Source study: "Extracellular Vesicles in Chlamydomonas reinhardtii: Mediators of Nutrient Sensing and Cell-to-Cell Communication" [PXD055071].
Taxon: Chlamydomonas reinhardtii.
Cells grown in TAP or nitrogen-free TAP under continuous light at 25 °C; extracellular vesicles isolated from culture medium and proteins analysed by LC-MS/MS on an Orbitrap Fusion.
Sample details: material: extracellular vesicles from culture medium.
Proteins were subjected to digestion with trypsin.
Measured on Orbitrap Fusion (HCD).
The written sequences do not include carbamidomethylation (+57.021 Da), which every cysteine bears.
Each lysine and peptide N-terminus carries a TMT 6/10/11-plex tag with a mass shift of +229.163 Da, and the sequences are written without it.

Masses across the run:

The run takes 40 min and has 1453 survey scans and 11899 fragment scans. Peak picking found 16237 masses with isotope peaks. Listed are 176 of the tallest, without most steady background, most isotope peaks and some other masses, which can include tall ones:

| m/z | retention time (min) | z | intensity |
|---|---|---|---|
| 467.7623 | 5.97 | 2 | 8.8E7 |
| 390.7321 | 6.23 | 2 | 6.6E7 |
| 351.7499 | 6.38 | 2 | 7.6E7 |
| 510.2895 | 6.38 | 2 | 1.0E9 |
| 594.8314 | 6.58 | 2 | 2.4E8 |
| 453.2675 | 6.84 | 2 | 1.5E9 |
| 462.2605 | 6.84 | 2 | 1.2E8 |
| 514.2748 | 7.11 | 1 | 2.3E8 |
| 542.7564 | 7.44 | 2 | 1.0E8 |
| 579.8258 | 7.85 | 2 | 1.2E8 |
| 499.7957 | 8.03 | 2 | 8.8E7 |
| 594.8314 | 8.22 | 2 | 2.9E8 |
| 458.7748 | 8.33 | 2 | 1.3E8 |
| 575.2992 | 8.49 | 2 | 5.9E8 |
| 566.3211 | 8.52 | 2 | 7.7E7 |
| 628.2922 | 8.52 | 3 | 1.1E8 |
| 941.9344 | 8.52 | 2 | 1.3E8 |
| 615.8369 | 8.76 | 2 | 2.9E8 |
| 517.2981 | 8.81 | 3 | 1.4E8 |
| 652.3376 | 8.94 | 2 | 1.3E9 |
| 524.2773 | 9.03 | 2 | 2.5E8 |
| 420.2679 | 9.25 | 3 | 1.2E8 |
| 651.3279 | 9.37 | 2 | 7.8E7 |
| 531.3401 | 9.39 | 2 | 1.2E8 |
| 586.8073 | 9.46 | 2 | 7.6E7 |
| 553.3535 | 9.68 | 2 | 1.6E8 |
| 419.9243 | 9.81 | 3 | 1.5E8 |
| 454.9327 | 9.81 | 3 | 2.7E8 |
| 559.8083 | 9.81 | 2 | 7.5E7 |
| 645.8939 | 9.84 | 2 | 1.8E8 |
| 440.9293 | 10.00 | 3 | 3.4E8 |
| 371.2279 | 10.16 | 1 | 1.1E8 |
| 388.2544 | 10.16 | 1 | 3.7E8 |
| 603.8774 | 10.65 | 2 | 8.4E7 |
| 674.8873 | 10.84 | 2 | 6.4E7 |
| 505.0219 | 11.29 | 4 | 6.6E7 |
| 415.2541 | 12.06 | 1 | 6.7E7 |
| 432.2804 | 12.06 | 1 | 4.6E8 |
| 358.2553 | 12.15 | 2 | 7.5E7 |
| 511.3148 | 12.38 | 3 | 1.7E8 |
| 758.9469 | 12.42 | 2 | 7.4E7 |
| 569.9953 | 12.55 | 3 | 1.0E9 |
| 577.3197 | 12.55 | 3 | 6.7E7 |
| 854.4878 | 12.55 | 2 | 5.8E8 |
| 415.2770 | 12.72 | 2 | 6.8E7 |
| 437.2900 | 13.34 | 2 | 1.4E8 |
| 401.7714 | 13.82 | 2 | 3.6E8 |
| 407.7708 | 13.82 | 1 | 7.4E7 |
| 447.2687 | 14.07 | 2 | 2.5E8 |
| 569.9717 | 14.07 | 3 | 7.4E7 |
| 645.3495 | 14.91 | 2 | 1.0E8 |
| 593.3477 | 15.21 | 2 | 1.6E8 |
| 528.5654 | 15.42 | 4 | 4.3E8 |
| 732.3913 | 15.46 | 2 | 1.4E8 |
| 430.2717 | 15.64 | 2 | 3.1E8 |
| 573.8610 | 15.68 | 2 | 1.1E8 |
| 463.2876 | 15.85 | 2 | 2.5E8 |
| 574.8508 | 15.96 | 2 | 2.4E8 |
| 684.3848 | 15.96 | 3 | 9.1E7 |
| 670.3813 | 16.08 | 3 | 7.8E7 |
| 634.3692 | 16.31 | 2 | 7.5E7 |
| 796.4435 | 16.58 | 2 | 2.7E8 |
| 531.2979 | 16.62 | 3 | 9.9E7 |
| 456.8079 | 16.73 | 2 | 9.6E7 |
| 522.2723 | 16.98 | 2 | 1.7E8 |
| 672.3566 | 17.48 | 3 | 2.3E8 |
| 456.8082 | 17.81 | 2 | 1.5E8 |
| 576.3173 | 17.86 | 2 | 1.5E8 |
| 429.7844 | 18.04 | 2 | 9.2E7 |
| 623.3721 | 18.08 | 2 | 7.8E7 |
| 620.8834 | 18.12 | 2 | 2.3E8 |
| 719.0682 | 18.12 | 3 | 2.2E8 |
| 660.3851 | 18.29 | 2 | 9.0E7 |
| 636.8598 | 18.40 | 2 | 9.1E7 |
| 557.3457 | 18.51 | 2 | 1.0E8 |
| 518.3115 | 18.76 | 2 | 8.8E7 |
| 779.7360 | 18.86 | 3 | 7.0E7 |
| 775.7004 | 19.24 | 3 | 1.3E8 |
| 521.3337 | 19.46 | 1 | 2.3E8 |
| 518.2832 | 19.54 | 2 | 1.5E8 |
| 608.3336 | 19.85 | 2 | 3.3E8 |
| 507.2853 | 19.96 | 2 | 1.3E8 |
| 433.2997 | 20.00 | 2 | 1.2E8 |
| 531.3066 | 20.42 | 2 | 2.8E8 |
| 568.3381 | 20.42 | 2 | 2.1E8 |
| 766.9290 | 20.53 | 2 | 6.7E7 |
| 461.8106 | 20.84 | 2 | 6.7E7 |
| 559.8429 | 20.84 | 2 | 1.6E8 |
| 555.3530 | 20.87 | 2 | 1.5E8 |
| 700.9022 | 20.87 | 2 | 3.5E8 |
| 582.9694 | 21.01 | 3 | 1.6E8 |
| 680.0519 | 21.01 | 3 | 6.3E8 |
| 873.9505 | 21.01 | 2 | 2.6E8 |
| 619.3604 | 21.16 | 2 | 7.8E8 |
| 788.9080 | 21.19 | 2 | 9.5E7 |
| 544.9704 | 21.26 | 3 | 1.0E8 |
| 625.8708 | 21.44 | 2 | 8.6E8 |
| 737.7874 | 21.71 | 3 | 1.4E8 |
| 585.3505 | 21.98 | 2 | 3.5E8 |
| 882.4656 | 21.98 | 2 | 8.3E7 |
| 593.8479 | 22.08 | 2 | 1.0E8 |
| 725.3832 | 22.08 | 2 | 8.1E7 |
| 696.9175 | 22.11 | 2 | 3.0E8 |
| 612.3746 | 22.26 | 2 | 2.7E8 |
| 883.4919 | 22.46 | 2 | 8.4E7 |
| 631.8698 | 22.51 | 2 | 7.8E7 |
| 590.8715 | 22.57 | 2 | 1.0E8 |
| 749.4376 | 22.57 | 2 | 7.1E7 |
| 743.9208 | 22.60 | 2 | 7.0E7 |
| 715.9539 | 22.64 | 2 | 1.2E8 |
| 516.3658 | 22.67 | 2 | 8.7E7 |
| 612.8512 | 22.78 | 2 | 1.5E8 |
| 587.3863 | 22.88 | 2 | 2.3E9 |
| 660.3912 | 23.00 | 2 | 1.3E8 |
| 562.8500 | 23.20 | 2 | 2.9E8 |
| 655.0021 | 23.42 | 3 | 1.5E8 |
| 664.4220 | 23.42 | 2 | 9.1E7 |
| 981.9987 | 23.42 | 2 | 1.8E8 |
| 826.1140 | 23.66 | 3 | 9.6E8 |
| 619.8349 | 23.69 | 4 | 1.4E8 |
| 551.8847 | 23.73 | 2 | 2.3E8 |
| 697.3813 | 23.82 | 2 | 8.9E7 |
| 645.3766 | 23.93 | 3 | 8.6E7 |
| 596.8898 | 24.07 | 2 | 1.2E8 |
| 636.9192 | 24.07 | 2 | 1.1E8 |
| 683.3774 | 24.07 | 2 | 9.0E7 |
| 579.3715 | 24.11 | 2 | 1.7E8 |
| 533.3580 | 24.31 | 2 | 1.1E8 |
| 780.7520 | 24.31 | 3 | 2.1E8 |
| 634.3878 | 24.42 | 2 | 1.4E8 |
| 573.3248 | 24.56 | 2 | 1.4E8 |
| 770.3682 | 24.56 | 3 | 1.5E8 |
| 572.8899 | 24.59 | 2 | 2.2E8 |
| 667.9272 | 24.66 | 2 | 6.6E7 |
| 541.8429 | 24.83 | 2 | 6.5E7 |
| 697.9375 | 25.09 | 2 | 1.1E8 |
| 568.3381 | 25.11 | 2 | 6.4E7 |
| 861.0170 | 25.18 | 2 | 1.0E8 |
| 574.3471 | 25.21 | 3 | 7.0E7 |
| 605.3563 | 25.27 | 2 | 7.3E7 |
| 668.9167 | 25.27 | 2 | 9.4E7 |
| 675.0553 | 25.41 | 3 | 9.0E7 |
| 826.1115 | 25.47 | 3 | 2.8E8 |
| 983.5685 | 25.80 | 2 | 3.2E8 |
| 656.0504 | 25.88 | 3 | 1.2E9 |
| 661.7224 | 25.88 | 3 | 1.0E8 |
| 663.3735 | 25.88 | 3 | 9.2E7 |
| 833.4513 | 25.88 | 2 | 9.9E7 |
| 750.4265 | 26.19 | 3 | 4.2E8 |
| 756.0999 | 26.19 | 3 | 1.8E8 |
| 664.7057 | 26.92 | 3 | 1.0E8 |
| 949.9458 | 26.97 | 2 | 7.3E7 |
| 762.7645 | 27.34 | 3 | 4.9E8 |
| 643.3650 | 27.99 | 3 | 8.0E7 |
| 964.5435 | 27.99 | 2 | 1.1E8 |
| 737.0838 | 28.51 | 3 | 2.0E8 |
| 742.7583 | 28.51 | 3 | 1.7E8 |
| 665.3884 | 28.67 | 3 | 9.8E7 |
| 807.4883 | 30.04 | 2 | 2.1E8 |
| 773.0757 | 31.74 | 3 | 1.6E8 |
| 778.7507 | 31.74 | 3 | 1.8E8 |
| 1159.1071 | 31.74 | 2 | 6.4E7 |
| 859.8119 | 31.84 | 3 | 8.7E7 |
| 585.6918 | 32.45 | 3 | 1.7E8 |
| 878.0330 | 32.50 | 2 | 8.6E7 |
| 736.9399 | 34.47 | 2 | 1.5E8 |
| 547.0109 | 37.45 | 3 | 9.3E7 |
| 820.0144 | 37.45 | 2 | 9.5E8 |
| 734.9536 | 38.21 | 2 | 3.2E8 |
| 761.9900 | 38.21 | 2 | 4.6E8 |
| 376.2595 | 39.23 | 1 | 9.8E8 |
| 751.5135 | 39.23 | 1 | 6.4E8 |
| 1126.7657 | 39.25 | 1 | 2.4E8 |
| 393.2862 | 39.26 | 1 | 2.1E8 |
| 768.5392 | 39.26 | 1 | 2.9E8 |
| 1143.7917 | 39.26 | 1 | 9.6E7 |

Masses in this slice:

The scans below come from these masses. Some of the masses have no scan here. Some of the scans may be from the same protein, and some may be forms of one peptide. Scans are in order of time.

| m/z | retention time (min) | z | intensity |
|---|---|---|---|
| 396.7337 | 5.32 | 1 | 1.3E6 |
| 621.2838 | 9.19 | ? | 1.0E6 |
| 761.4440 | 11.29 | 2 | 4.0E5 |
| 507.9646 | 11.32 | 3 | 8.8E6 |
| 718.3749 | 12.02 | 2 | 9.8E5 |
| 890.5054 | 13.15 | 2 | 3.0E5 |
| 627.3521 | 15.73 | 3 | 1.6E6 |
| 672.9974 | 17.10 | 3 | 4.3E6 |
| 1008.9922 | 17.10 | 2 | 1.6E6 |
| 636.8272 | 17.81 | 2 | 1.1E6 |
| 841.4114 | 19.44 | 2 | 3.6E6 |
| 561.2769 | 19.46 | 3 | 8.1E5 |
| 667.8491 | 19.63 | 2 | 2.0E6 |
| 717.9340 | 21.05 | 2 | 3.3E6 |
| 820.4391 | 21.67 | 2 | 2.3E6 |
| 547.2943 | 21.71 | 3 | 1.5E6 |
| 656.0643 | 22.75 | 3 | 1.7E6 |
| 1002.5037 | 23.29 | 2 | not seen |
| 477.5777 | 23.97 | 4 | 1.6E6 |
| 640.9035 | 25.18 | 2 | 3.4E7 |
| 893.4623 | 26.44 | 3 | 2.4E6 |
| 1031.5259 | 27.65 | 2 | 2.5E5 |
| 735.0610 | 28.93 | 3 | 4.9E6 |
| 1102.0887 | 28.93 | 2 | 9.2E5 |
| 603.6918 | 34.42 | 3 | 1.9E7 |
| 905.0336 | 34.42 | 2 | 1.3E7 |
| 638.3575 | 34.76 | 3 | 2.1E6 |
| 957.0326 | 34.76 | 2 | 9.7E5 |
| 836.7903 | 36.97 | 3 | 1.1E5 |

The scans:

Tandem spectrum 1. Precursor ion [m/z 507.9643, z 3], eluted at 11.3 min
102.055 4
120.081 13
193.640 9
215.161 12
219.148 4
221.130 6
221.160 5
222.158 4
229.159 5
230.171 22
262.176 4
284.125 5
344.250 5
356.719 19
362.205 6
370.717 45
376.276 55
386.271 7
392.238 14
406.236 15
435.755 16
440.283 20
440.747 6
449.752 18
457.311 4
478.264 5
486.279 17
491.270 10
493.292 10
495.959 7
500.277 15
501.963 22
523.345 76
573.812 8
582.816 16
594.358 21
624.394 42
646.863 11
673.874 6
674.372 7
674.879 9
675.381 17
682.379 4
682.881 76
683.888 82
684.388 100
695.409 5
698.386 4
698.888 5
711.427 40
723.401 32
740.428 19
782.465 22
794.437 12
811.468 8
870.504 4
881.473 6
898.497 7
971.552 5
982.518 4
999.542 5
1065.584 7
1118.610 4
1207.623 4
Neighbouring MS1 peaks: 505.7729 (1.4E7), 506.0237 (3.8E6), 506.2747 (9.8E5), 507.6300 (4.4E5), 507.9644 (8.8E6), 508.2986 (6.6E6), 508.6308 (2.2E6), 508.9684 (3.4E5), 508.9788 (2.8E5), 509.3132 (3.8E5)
Putative peptide: RAPGEASTFK (confidence 0.99)
Interpreted peaks:
Imm-E 102.055
Imm-F 120.081
b1++ 193.640
b2++ 229.159
whole tag 230.171
y2++ 262.176
int. PGE 284.125
b5-NH3++ 362.205
b5++ 370.717
y1 376.276
b1 386.271
b6++ 406.236
b2-NH3 440.283
b7-H2O++ 440.747
b7++ 449.752
b2 457.311
b8-H2O++ 491.270
b8++ 500.277
prec-H2O+++ 501.963
y2 523.345
b9++ 573.812
b4-NH3 594.358
y3 624.394
y4 711.427
b5-NH3 723.401
b5 740.428
y5 782.465
b6-NH3 794.437
b6 811.468
a7 870.504
b7-NH3 881.473
b7 898.497
a8 971.552
b8-NH3 982.518
b8 999.542
y8 1065.584
y9-H2O 1118.610

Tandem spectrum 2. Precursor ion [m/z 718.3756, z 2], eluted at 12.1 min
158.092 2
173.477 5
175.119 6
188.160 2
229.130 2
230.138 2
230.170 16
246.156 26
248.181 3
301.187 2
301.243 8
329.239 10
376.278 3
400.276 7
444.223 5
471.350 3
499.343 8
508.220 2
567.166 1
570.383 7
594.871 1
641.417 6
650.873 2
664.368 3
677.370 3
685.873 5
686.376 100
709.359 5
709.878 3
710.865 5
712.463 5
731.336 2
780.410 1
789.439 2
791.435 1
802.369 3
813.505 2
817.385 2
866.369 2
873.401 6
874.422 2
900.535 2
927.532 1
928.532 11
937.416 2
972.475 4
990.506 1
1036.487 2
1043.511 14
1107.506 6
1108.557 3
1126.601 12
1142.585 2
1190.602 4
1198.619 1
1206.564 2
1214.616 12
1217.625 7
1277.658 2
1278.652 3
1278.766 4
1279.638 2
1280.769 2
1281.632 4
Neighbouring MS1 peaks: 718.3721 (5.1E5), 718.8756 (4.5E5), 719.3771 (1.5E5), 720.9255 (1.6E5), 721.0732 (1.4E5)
Putative peptide: VAVAAATDM(ox)DAR (confidence 0.99)
Interpreted peaks:
y1-NH3 158.092
y1 175.119
y2-NH3 229.130
whole tag 230.170
y2 246.156
a1 301.243
b1 329.239
b2 400.276
y4-CH4SO 444.223
a3 471.350
b3 499.343
y4 508.220
b4 570.383
b5 641.417
prec-CH4SO++ 686.376
prec-H2O++ 709.359
b6 712.463
y7-CH4SO 731.336
y8-CH4SO 802.369
b7 813.505
y8 866.369
a8 900.535
b8 928.532
y9 937.416
y10-CH4SO 972.475
y10 1036.487
y11-CH4SO 1043.511
y11 1107.506
b10-CH4SO 1126.601
b10 1190.602

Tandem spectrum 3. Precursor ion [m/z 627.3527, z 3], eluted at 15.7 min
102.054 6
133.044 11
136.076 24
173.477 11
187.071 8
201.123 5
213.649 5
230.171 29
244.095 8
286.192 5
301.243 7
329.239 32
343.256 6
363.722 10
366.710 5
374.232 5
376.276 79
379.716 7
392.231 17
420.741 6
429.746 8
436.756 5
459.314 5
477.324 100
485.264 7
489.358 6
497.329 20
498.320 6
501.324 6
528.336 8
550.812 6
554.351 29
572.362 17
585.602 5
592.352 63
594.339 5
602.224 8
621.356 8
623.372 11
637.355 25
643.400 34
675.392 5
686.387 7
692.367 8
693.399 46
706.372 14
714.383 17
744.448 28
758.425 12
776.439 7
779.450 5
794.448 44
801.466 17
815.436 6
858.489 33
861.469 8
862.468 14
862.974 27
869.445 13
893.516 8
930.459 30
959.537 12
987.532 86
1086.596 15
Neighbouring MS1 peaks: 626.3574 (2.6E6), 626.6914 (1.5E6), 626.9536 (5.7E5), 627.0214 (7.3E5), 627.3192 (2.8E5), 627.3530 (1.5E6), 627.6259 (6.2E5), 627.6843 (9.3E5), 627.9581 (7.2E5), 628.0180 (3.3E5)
Putative peptide: LTGAATGGEVTTN(deam)TK (confidence 0.99)
Interpreted peaks:
Imm-E 102.054
int. GE 187.071
int. VT 201.123
whole tag 230.171
int. GGE 244.095
b1 343.256
y1 376.276
y2-H2O 459.314
y2 477.324
b3 501.324
b4-H2O 554.351
b4 572.362
y3 592.352
b5 643.400
y4-H2O 675.392
y4 693.399
b6 744.448
y5-H2O 776.439
y5 794.448
b7 801.466
b8 858.489
y6 893.516
a9 959.537
b9 987.532
b10 1086.596

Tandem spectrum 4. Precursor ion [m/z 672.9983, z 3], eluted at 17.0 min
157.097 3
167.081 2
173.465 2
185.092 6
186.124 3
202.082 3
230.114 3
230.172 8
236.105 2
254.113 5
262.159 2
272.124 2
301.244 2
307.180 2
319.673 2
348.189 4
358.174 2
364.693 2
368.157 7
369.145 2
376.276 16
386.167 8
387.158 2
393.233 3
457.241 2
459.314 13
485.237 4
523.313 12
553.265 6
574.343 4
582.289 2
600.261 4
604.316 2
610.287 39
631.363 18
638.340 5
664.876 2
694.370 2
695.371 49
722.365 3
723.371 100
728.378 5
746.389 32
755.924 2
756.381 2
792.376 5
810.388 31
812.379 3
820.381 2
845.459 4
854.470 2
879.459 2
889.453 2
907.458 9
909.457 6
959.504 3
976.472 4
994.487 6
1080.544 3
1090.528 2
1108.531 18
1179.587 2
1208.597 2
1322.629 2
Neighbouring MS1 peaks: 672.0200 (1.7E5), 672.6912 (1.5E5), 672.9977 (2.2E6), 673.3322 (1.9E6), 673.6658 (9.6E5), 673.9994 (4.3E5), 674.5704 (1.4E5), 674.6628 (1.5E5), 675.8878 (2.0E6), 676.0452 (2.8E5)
Putative peptide: YCGIPSSNVDGDM(ox)K (confidence 0.99)
Interpreted peaks:
int. PS-CO 157.097
int. PS-H2O 167.081
int. PS 185.092
int. SN 202.082
whole tag 230.172
int. PSS-H2O 254.113
y2++ 262.159
int. PSS 272.124
y3++ 319.673
y1 376.276
int. PSSN 386.167
b1 393.233
y2-CH4SO 459.314
int. PSSNV 485.237
y2 523.313
b2 553.265
y3-CH4SO 574.343
a3 582.289
int. PSSNVD 600.261
b3 610.287
y4-CH4SO 631.363
y3 638.340
a4 695.371
b4 723.371
y5-CH4SO 746.389
y5-H2O 792.376
y5 810.388
y6-CH4SO 845.459
a6 879.459
b6-H2O 889.453
b6 907.458
y6 909.457
y7-CH4SO 959.504
b7-H2O 976.472
b7 994.487
a8 1080.544
b8-H2O 1090.528
b8 1108.531
b10 1322.629

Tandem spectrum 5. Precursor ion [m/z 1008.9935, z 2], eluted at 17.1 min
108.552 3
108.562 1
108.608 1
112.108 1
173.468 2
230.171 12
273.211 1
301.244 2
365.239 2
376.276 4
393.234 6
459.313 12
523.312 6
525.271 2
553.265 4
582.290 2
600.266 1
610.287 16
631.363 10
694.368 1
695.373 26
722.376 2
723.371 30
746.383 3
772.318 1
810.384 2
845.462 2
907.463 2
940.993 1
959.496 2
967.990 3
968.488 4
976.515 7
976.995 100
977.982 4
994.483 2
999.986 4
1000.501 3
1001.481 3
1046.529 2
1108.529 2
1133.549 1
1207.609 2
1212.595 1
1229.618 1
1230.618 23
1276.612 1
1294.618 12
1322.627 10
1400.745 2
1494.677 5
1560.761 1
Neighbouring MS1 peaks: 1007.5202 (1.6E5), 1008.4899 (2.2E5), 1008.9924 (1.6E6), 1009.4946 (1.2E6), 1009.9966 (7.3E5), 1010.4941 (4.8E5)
Same neutral mass as scan 4, at another charge and at about the same time. Recurring here: scan 4's b4, b6, b7, b8, b10, y1, y2 and y5.
Putative peptide: YCGIPSSNVDGDM(ox)K (confidence 0.99)
Interpreted peaks:
whole tag 230.171
a1 365.239
y1 376.276
b1 393.234
y2-CH4SO 459.313
y2 523.312
a2 525.271
b2 553.265
a3 582.290
int. PSSNVD 600.266
b3 610.287
y4-CH4SO 631.363
a4 695.373
b4 723.371
y5 810.384
y6-CH4SO 845.462
b6 907.463
y7-CH4SO 959.496
prec-CH4SO++ 976.995
b7 994.483
prec-H2O++ 999.986
y8-CH4SO 1046.529
b8 1108.529
b9 1207.609
y10-CH4SO 1230.618
y10-H2O 1276.612
y10 1294.618
b10 1322.627
b12 1494.677
y13-CH4SO 1560.761

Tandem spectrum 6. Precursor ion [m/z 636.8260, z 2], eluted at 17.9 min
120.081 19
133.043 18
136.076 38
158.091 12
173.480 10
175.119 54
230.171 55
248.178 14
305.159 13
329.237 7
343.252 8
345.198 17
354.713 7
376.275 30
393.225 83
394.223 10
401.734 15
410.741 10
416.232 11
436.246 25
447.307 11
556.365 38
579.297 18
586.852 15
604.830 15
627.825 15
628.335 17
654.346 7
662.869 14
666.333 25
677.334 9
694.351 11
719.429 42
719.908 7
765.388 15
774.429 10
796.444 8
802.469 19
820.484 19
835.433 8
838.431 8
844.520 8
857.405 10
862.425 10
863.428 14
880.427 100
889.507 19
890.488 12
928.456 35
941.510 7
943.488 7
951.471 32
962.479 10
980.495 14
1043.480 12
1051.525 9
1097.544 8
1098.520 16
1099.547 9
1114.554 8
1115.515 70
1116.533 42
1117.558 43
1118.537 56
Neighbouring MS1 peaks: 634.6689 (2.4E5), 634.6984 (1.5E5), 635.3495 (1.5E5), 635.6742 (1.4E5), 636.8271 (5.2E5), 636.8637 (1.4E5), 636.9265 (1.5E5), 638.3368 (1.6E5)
Putative peptide: DAYSVDAFR (confidence 0.99)
Interpreted peaks:
Imm-F 120.081
Imm-Y 136.076
y1-NH3 158.091
y1 175.119
whole tag 230.171
y2-NH3 305.159
b1 345.198
y3 393.225
b2 416.232
b3 579.297
prec-H2O++ 627.825
b4 666.333
y6-NH3 677.334
y6 694.351
b5 765.388
y7 857.405
b6-H2O 862.425
b6 880.427
y8 928.456
b7 951.471
b8 1098.520

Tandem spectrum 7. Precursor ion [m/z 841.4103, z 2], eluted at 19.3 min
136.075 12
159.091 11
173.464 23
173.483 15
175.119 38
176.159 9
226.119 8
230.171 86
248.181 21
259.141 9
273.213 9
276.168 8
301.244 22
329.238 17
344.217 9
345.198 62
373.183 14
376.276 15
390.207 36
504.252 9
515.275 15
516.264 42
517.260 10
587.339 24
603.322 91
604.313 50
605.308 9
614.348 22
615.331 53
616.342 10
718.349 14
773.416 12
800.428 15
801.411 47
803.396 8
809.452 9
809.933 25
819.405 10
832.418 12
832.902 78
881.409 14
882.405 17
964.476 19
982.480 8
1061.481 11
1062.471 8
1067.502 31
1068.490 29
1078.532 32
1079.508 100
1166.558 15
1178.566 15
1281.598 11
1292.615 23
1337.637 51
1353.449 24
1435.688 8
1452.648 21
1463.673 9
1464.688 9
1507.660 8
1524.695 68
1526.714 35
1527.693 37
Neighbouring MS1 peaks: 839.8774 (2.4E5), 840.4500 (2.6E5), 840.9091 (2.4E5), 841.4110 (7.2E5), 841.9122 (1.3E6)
Putative peptide: N(deam)GNVWYDVNNTR (confidence 0.99)
Interpreted peaks:
Imm-Y 136.075
Imm-W 159.091
y1 175.119
whole tag 230.171
y2-NH3 259.141
y2 276.168
b1 345.198
y3-NH3 373.183
y3 390.207
y4 504.252
b3 516.264
a4 587.339
y5 603.322
b4 615.331
y6 718.349
a5 773.416
b5 801.411
prec-H2O++ 832.418
prec-NH3++ 832.902
y7 881.409
b6 964.476
b7-H2O 1061.481
b7-NH3 1062.471
y8 1067.502
b7 1079.508
y9 1166.558
b8 1178.566
b9 1292.615
y11 1337.637

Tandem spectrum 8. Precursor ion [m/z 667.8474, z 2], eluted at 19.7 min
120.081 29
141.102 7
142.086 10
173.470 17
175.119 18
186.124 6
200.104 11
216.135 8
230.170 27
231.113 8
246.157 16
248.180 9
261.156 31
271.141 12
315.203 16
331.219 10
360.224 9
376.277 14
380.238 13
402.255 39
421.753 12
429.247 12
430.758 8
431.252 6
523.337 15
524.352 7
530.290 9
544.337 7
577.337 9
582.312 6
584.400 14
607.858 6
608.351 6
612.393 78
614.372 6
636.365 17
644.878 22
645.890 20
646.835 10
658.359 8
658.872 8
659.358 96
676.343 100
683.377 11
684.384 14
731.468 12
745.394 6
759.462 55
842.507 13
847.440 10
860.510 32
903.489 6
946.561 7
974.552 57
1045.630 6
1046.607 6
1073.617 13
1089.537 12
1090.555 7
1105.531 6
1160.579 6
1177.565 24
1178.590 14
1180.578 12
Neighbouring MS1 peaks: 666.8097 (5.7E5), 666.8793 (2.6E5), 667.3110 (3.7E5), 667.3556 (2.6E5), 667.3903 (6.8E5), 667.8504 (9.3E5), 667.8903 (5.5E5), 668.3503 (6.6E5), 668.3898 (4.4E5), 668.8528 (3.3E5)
Putative peptide: SNLDPFGEAR (confidence 0.98)
Interpreted peaks:
Imm-F 120.081
y1 175.119
whole tag 230.170
y2 246.157
b2 431.252
b3 544.337
b4 659.358
y6 676.343
b6 903.489
b8 1089.537
b9 1160.579

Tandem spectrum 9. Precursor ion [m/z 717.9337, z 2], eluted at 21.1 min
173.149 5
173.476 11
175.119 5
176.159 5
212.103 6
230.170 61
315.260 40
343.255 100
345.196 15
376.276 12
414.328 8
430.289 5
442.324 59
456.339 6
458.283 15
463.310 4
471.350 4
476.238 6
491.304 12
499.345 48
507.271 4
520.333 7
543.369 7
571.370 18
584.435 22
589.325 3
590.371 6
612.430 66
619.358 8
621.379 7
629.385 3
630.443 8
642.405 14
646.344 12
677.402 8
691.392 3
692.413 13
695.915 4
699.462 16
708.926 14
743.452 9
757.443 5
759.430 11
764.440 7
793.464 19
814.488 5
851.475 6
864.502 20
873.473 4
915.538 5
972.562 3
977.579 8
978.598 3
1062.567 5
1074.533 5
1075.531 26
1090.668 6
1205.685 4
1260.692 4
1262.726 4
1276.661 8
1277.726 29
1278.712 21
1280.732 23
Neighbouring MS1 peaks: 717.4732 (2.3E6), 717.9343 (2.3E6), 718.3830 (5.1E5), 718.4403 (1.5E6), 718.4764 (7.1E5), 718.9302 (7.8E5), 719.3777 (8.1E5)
Putative peptide: DLLATATGSK (confidence 0.99)
Interpreted peaks:
whole tag 230.170
b1 345.196
y1 376.276
a2 430.289
b2 458.283
y2 463.310
y3 520.333
a3 543.369
b3 571.370
y4 621.379
b4 642.405
y5 692.413
prec-H2O++ 708.926
b5 743.452
y6 793.464
b6 814.488
y7 864.502
b7 915.538
b8 972.562
y8 977.579
y9 1090.668

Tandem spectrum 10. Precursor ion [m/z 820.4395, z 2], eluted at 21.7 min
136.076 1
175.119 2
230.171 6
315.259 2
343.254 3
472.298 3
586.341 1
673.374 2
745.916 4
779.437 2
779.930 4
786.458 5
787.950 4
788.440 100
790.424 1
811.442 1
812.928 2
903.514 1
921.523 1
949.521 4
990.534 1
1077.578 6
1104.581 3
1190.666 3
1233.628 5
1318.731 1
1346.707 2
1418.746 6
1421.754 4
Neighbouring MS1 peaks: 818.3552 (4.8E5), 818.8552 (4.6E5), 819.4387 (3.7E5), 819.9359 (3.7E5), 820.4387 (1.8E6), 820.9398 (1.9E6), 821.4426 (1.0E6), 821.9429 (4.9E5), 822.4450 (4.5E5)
Putative peptide: IENSLYQIQM(ox)R (confidence 0.99)
Interpreted peaks:
Imm-Y 136.076
y1 175.119
whole tag 230.171
a1 315.259
b1 343.254
b2 472.298
b3 586.341
b4 673.374
b5 786.458
prec-CH4SO++ 788.440
y6-CH4SO 790.424
a6 921.523
b6 949.521
y8-CH4SO 990.534
b7 1077.578
y9-CH4SO 1104.581
b8 1190.666
y10-CH4SO 1233.628
b9 1318.731

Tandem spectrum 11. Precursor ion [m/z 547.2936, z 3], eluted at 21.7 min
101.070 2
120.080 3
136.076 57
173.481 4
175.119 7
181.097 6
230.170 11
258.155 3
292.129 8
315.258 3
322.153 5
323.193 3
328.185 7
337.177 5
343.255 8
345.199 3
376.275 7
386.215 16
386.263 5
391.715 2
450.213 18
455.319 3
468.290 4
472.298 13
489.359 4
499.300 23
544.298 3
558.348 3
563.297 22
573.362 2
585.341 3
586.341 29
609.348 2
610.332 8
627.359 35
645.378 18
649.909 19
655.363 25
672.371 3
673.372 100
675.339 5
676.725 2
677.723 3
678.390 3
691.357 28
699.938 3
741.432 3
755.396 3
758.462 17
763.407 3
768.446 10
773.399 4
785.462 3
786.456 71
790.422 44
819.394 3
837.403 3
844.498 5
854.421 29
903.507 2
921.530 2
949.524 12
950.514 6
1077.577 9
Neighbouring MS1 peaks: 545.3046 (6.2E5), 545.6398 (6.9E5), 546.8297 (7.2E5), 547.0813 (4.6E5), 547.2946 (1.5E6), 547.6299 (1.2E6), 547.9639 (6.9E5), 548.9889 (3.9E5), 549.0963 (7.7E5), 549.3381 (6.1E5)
Same neutral mass as scan 10, in a different charge state and at about the same time. Recurring here: that scan's b1, b2, b3, b4, b5, b6, b7 and y1.
Putative peptide: IENSLYQIQM(ox)R (confidence 0.99)
Interpreted peaks:
Imm-Q 101.070
Imm-Y 136.076
y1 175.119
whole tag 230.170
y2-CH4SO 258.155
int. YQ 292.129
a1 315.258
y2 322.153
b1 343.255
y3-CH4SO 386.215
y3 450.213
b2 472.298
y4-CH4SO 499.300
a3 558.348
y4 563.297
b3 586.341
y5-CH4SO 627.359
a4 645.378
b4-H2O 655.363
b4 673.372
y5 691.357
a5 758.462
b5-H2O 768.446
b5 786.456
y6-CH4SO 790.422
y6 854.421
y7-CH4SO 903.507
a6 921.530
b6 949.524
b7 1077.577

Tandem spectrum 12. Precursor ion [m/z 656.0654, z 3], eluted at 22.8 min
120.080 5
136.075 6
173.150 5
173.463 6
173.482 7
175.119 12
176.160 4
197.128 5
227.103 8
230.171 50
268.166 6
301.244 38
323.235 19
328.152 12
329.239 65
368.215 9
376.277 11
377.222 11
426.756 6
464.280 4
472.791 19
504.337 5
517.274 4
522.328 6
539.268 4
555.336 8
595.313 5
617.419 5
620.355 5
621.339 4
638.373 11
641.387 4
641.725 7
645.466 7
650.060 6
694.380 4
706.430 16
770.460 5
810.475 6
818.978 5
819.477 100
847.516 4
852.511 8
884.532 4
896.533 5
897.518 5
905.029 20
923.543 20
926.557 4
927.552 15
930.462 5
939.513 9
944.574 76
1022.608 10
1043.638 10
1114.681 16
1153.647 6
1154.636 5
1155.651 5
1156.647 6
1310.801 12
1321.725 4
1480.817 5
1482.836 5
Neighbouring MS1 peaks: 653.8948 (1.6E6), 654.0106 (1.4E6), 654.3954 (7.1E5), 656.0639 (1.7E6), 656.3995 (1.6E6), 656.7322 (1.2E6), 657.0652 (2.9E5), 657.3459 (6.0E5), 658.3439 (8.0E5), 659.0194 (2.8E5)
Putative peptide: VPETPVAVPSDLKR (confidence 0.99)
Interpreted peaks:
y1 175.119
int. PV 197.128
int. PE 227.103
whole tag 230.171
int. PVA 268.166
a1 301.244
y3++ 323.235
int. PET 328.152
b1 329.239
y6-NH3++ 464.280
y6++ 472.791
y7++ 522.328
b3 555.336
int. PETPVA 595.313
b4-H2O 638.373
y3 645.466
prec-H2O+++ 650.060
y11++ 706.430
int. PSDLK 770.460
y13-H2O++ 810.475
y13++ 819.477
y5 847.516
b6 852.511
b13++ 896.533
b7 923.543
y6-H2O 926.557
y6-NH3 927.552
y6 944.574
b8 1022.608
y7 1043.638
y8 1114.681
y10 1310.801
b11 1321.725

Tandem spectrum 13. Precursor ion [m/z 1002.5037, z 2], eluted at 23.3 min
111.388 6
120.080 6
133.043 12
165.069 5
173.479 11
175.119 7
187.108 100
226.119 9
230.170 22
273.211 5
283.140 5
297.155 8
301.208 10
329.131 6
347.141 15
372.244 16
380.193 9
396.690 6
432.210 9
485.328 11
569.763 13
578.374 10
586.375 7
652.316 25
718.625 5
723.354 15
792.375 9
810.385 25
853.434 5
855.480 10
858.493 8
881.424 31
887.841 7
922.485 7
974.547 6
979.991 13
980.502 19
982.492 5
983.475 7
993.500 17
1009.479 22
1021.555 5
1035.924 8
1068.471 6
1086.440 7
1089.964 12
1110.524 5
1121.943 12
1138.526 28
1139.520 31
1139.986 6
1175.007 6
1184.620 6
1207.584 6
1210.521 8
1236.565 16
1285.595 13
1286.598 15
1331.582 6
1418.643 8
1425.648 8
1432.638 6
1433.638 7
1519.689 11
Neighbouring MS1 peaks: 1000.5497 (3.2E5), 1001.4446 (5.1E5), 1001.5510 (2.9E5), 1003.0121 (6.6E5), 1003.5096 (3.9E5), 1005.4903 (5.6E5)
Putative peptide: AALTSGQYGELVYCSR (confidence 0.99)
Interpreted peaks:
Imm-C(cam) 133.043
y1 175.119
whole tag 230.170
a1 273.211
b1 301.208
b2 372.244
b3 485.328
b4 586.375
b7 858.493
y8 983.475
prec-H2O++ 993.500
b8 1021.555
y12 1418.643
y13 1519.689

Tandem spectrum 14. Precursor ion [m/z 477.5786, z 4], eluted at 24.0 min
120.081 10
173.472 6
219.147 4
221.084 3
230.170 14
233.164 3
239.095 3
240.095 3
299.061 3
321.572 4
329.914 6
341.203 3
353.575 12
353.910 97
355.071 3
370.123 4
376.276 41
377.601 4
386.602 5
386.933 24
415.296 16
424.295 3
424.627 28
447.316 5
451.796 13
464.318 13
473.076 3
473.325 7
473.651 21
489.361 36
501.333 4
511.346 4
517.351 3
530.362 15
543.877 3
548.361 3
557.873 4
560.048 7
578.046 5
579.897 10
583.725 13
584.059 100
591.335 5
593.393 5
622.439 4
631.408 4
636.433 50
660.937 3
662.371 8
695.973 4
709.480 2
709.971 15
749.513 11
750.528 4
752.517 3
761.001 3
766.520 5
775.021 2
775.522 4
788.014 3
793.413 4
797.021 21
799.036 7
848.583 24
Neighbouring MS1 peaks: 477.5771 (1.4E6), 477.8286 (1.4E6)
Putative peptide: KKDVLFLK (confidence 0.99)
Interpreted peaks:
Imm-F 120.081
whole tag 230.170
b3+++ 353.910
y1 376.276
b4+++ 386.933
b5+++ 424.627
prec-H2O++++ 473.076
prec-NH3++++ 473.325
b6+++ 473.651
y2 489.361
b7+++ 511.346
b3++ 530.362
b4++ 579.897
y3 636.433
y7++ 660.937
b6++ 709.971
y4 749.513
b7++ 766.520
y5 848.583

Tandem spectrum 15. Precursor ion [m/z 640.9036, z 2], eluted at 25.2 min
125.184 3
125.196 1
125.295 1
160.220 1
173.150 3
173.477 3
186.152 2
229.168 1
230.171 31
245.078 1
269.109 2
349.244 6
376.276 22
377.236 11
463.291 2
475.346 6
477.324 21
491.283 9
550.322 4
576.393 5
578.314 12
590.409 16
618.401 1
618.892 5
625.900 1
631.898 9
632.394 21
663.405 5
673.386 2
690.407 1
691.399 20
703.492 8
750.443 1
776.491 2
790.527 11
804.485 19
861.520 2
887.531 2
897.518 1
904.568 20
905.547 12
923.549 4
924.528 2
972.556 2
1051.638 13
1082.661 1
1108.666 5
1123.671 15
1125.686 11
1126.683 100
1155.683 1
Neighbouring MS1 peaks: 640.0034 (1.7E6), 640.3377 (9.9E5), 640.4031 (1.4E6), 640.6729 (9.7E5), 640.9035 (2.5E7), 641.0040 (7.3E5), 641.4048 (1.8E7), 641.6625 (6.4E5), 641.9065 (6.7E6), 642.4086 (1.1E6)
Putative peptide: FNSLITK (confidence 0.99)
Interpreted peaks:
whole tag 230.171
a1 349.244
y1 376.276
b1 377.236
a2 463.291
y2 477.324
b2 491.283
a3 550.322
b3 578.314
y3 590.409
prec-H2O++ 631.898
prec-NH3++ 632.394
a4 663.405
b4-H2O 673.386
b4 691.399
y4 703.492
a5 776.491
y5 790.527
b5 804.485
y6 904.568

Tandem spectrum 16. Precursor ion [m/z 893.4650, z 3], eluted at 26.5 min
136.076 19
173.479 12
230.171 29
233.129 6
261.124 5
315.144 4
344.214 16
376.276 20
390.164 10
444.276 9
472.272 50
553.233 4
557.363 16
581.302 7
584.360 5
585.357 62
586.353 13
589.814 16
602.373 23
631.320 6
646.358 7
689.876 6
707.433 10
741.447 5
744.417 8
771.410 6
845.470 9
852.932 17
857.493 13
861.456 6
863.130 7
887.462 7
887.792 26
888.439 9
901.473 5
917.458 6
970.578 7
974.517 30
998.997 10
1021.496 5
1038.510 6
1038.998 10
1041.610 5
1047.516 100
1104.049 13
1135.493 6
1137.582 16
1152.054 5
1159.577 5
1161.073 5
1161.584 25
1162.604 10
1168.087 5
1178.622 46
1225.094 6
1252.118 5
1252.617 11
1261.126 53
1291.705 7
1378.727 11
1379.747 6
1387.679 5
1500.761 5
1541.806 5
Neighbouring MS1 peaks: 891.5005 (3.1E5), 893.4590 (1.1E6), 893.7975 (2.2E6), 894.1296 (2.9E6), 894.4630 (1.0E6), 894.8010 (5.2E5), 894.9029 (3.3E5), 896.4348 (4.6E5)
Putative peptide: NQLPYEYYSLPYCRPEK (confidence 0.99)
Interpreted peaks:
Imm-Y 136.076
whole tag 230.171
int. PY-CO 233.129
int. PY 261.124
b1 344.214
y1 376.276
int. PYE 390.164
a2 444.276
b2 472.272
int. PYEY 553.233
a3 557.363
y7-NH3++ 581.302
y3-H2O 584.360
b3 585.357
y7++ 589.814
y3 602.373
y8++ 646.358
y9++ 689.876
y4-NH3 741.447
y10++ 771.410
b5 845.470
y11++ 852.932
prec-H2O+++ 887.462
prec-NH3+++ 887.792
y5-NH3 901.473
y12++ 917.458
b6 974.517
y13++ 998.997
y14-H2O++ 1038.510
b14++ 1038.998
y14++ 1047.516
y15++ 1104.049
b7 1137.582
b16++ 1152.054
y16-NH3++ 1159.577
y7-NH3 1161.584
y16++ 1168.087
y7 1178.622
y8 1291.705
y9 1378.727
b9 1387.679
b10 1500.761
y10 1541.806

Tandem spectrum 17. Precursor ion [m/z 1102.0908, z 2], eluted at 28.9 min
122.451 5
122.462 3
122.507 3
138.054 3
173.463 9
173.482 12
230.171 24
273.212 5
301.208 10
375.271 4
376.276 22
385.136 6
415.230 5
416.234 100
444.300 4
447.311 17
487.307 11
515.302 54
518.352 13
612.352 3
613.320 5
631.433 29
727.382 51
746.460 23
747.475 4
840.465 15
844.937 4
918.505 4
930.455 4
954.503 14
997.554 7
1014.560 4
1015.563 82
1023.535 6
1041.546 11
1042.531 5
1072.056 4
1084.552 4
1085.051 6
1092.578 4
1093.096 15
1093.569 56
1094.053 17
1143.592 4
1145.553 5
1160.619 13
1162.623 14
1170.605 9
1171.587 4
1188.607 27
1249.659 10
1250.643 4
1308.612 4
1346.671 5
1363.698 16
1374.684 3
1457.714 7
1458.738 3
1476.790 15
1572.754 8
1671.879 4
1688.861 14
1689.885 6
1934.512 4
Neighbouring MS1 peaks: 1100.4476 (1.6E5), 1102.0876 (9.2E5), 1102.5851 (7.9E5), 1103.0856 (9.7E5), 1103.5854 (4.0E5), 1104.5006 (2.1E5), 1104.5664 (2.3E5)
Putative peptide: ADVPDINSFPGDDLAAK (confidence 0.99)
Interpreted peaks:
whole tag 230.171
a1 273.212
b1 301.208
y1 376.276
int. PGDD 385.136
b2 416.234
y2 447.311
a3 487.307
b3 515.302
y3 518.352
b4 612.352
y4 631.433
b5 727.382
y5 746.460
b6 840.465
y14++ 844.937
y7 918.505
b7 954.503
y8-H2O 997.554
y8 1015.563
b8-H2O 1023.535
b8 1041.546
prec-NH3++ 1093.569
a9 1160.619
y9 1162.623
b9-H2O 1170.605
b9-NH3 1171.587
b9 1188.607
y10 1249.659
y11-NH3 1346.671
y11 1363.698
b12 1457.714
y12 1476.790
b13 1572.754
y14 1688.861

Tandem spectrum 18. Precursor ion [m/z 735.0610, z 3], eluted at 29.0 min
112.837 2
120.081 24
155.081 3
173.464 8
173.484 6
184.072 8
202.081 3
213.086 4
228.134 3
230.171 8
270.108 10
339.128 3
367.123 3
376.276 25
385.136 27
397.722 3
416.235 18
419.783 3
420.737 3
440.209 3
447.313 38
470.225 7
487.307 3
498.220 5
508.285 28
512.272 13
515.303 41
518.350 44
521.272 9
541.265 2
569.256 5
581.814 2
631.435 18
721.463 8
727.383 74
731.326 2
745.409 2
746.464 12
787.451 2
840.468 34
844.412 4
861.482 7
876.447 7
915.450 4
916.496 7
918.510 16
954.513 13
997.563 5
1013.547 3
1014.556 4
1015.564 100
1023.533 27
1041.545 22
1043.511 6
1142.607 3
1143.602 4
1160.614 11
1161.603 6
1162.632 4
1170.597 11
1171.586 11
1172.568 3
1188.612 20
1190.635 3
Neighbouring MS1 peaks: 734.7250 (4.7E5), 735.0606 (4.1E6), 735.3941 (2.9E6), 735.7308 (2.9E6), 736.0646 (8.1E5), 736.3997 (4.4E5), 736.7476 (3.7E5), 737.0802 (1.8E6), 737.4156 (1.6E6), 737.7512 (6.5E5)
The same neutral mass as scan 17, in a different charge state and at about the same time. The peaks in common include scan 17's y1, y2, y3, y4, y5, y7, y8 and y9.
Putative peptide: ADVPDINSFPGDDLAAK (confidence 0.99)
Interpreted peaks:
Imm-F 120.081
int. PG 155.081
int. NS-H2O 184.072
int. NS 202.081
int. PD 213.086
int. IN 228.134
whole tag 230.171
int. PGD 270.108
y1 376.276
int. PGDD 385.136
b2 416.235
y2 447.313
a3 487.307
int. PGDDL 498.220
y8++ 508.285
b3 515.303
y3 518.350
int. PGDDLA 569.256
y9++ 581.814
y4 631.435
b5 727.383
y5 746.464
b6 840.468
y6 861.482
y7 918.510
b7 954.513
a8 1013.547
a8 13C 1014.556
y8 1015.564
b8-H2O 1023.533
b8 1041.545
a9 1160.614
y9 1162.632
b9-H2O 1170.597
b9-NH3 1171.586
b9 1188.612

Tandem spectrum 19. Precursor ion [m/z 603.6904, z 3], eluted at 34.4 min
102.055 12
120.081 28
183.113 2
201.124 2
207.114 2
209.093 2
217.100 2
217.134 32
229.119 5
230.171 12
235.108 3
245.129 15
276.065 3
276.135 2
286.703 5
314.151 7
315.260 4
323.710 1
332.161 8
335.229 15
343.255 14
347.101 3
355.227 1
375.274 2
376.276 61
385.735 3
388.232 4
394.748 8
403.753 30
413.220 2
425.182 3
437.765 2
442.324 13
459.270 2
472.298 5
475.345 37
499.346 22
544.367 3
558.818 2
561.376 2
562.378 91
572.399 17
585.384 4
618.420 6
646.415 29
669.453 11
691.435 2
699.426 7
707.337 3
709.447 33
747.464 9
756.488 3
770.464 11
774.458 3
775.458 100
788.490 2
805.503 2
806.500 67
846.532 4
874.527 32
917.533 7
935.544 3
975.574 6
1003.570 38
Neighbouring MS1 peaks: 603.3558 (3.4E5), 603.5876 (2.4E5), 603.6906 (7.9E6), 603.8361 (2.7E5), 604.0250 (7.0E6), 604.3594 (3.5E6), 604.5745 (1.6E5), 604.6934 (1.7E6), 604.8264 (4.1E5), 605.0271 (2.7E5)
Putative peptide: IVGFEVEPFSVK (confidence 0.99)
Interpreted peaks:
Imm-E 102.055
Imm-F 120.081
int. EV-CO 201.124
int. FS-CO 207.114
int. PF-CO 217.134
int. EV 229.119
whole tag 230.171
int. FS 235.108
int. PF 245.129
int. PFS-H2O 314.151
a1 315.260
int. PFS 332.161
b1 343.255
y4++ 355.227
y1 376.276
y5-H2O++ 394.748
y5++ 403.753
b2 442.324
y6-H2O++ 459.270
y2 475.345
b3 499.346
y3-H2O 544.367
y3 562.378
a4 618.420
b4 646.415
y4-H2O 691.435
y4 709.447
a5 747.464
b5 775.458
y5-H2O 788.490
y5 806.500
a6 846.532
b6 874.527
y6-H2O 917.533
y6 935.544
a7 975.574
b7 1003.570

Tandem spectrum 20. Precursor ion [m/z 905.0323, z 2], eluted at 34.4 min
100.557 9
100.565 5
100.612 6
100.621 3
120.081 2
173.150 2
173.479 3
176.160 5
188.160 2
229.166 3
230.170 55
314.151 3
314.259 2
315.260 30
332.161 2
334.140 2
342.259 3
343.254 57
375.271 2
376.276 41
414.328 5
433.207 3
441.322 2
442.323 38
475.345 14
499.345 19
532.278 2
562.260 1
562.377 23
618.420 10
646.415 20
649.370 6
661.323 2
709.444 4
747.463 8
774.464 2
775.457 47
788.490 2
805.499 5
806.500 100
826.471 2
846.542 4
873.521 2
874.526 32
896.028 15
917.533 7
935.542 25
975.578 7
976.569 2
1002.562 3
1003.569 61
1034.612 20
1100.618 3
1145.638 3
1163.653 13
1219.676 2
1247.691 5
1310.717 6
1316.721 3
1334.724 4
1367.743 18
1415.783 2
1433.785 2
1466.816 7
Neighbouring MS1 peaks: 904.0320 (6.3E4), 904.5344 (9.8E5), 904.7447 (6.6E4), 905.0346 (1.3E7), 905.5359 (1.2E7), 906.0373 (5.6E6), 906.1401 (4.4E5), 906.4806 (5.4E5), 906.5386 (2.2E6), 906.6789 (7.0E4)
Same neutral mass as scan 19, in a different charge state and at about the same time. The peaks in common include scan 19's b6, b7, y1, y2, y3, y4, y5 and y6.
Putative peptide: IVGFEVEPFSVK (confidence 0.99)
Interpreted peaks:
Imm-F 120.081
whole tag 230.170
int. PFS-H2O 314.151
a1 315.260
int. PFS 332.161
int. GFE 334.140
b1 343.254
y1 376.276
a2 414.328
int. VGFE 433.207
b2 442.323
y2 475.345
b3 499.345
y3 562.377
a4 618.420
b4 646.415
y4 709.444
a5 747.463
b5 775.457
y5-H2O 788.490
y5 806.500
b6 874.526
prec-H2O++ 896.028
y6-H2O 917.533
y6 935.542
a7 975.578
b7 1003.569
y7 1034.612
b8 1100.618
y8-H2O 1145.638
y8 1163.653
b9 1247.691
y9 1310.717
b10-H2O 1316.721
b10 1334.724
y10 1367.743
b11-H2O 1415.783
b11 1433.785
y11 1466.816

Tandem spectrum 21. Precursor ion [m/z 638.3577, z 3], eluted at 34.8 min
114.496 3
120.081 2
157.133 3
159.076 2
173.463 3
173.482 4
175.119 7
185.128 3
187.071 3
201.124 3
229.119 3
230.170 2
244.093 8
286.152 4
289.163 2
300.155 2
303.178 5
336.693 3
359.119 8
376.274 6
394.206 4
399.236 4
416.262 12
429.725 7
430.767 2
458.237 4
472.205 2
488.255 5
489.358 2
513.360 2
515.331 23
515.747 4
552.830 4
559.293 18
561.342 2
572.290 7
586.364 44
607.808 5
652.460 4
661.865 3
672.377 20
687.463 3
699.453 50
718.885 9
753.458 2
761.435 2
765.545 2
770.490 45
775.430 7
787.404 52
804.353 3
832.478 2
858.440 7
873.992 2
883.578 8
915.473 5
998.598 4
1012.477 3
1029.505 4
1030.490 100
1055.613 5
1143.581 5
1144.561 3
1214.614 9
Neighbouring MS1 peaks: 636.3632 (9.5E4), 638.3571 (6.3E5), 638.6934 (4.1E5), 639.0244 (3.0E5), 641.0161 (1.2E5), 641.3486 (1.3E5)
Putative peptide: EEALDAGDLALAVLQR (confidence 0.99)
Interpreted peaks:
int. AL-CO 157.133
int. DA-CO 159.076
y1 175.119
int. AL 185.128
int. DA 187.071
int. LD-CO 201.124
int. LD 229.119
whole tag 230.170
int. DAG 244.093
y2-NH3 286.152
int. ALD 300.155
y2 303.178
int. DAGD 359.119
y3-NH3 399.236
y3 416.262
b2 488.255
y4 515.331
b3 559.293
y5 586.364
b4 672.377
y6 699.453
y7-NH3 753.458
y7 770.490
b5 787.404
b6 858.440
y8 883.578
b7 915.473
y9 998.598
b8-H2O 1012.477
b8 1030.490
y10 1055.613
b9 1143.581
b10 1214.614

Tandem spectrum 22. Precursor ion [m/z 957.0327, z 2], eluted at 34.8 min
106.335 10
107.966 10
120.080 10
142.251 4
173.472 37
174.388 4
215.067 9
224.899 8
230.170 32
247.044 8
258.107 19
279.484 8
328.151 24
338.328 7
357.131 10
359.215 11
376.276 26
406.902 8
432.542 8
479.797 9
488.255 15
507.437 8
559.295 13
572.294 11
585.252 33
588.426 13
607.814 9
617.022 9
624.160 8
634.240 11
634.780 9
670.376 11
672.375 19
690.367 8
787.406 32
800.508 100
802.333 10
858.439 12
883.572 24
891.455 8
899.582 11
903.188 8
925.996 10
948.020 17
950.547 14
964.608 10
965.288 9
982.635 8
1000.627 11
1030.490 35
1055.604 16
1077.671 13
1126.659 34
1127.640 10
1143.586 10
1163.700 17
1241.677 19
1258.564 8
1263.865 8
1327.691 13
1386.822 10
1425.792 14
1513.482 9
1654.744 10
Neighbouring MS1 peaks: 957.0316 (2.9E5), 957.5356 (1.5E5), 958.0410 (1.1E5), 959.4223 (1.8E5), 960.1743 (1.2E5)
The same neutral mass as scan 21, in a different charge state and at about the same time. Shared peaks include that scan's b3, b4, b5, b6, b8, b9, y8 and y10.
Putative peptide: EEALDAGDLALAVLQR (confidence 0.99)
Interpreted peaks:
whole tag 230.170
b1 359.215
b2 488.255
b3 559.295
b4 672.375
b5 787.406
b6 858.439
y8 883.572
prec-H2O++ 948.020
b8 1030.490
y10 1055.604
y11 1126.659
b9 1143.586
y12 1241.677
b11 1327.691
y14 1425.792

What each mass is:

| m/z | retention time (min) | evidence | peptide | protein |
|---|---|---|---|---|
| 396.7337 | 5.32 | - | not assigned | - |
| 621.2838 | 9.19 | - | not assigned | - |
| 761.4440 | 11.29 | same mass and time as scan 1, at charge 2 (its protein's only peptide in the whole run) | RAPGEASTFK | Uncharacterized protein (A8J8I8) (rests on one peptide) |
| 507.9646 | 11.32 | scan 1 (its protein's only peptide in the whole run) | RAPGEASTFK | Uncharacterized protein (A8J8I8) (rests on one peptide) |
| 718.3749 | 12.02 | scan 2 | VAVAAATDM(ox)DAR | Uncharacterized protein (A8HU96) |
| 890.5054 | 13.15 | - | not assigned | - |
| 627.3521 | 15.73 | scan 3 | LTGAATGGEVTTN(deam)TK | Uncharacterized protein (A8J7S1) |
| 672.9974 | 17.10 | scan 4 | YCGIPSSNVDGDM(ox)K | Uncharacterized protein (A8J7S1) |
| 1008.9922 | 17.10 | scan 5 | YCGIPSSNVDGDM(ox)K | Uncharacterized protein (A8J7S1) |
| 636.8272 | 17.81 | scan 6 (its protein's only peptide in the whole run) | DAYSVDAFR | Gamma-soluble NSF attachment protein (A0A2K3DIC8) (rests on one peptide) |
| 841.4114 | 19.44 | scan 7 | N(deam)GNVWYDVNNTR | Uncharacterized protein (A8J7S1) |
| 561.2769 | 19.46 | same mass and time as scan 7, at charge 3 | N(deam)GNVWYDVNNTR | Uncharacterized protein (A8J7S1) |
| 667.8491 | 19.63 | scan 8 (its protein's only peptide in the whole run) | SNLDPFGEAR | ABC transporter, multidrug resistance associated protein (A0A2K3DX98) (rests on one peptide) |
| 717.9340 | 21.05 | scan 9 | DLLATATGSK | alpha-mannosidase (A0A2K3DAA6) |
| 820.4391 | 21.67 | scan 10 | IENSLYQIQM(ox)R | Transmembrane 9 superfamily member (A8IIL1) |
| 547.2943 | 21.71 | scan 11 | IENSLYQIQM(ox)R | Transmembrane 9 superfamily member (A8IIL1) |
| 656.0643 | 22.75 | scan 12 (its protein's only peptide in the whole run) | VPETPVAVPSDLKR | CHLREDRAFT_128420 (rests on one peptide) |
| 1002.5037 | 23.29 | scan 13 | AALTSGQYGELVYCSR | CSC1/OSCA1-like cytosolic domain-containing protein (A0A2K3D4Z7) |
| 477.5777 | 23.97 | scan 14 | KKDVLFLK | Transmembrane 9 superfamily member (A8IIL1) |
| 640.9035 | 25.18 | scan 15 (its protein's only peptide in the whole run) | FNSLITK | 6,7-dimethyl-8-ribityllumazine synthase (A8I8Z1) (rests on one peptide) |
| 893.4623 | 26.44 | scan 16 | NQLPYEYYSLPYCRPEK | Transmembrane 9 superfamily member (A8IIL1) |
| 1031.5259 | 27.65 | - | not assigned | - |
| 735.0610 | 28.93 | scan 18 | ADVPDINSFPGDDLAAK | Uncharacterized protein (A8HU96) |
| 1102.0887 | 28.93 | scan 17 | ADVPDINSFPGDDLAAK | Uncharacterized protein (A8HU96) |
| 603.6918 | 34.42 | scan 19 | IVGFEVEPFSVK | Transmembrane 9 superfamily member (A8IIL1) |
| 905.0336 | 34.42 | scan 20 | IVGFEVEPFSVK | Transmembrane 9 superfamily member (A8IIL1) |
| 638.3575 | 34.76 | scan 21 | EEALDAGDLALAVLQR | CSC1/OSCA1-like cytosolic domain-containing protein (A0A2K3D4Z7) |
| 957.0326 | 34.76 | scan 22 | EEALDAGDLALAVLQR | CSC1/OSCA1-like cytosolic domain-containing protein (A0A2K3D4Z7) |
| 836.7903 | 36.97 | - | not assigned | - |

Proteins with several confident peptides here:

- Scans 2, 17 and 18: 2 peptides of Uncharacterized protein (CHLRE_13g584200v5, A8HU96). These scans cover residues 17-33 and 132-143 of its 940 residues.
- Scans 3, 4, 5 and 7: 3 peptides of Uncharacterized protein (CHLRE_09g406600v5, A8J7S1). These scans cover residues 272-283, 294-308 and 319-332 of its 354 residues.
- Scans 10, 11, 14, 16, 19 and 20: 4 peptides of Transmembrane 9 superfamily member (CHLRE_10g439850v5, A8IIL1). These scans cover residues 33-40, 49-65, 82-92 and 194-205 of its 639 residues.
- Scans 13, 21 and 22: 2 peptides of CSC1/OSCA1-like cytosolic domain-containing protein (CHLRE_12g533900v5, A0A2K3D4Z7). These scans cover residues 267-282 and 496-511 of its 1028 residues.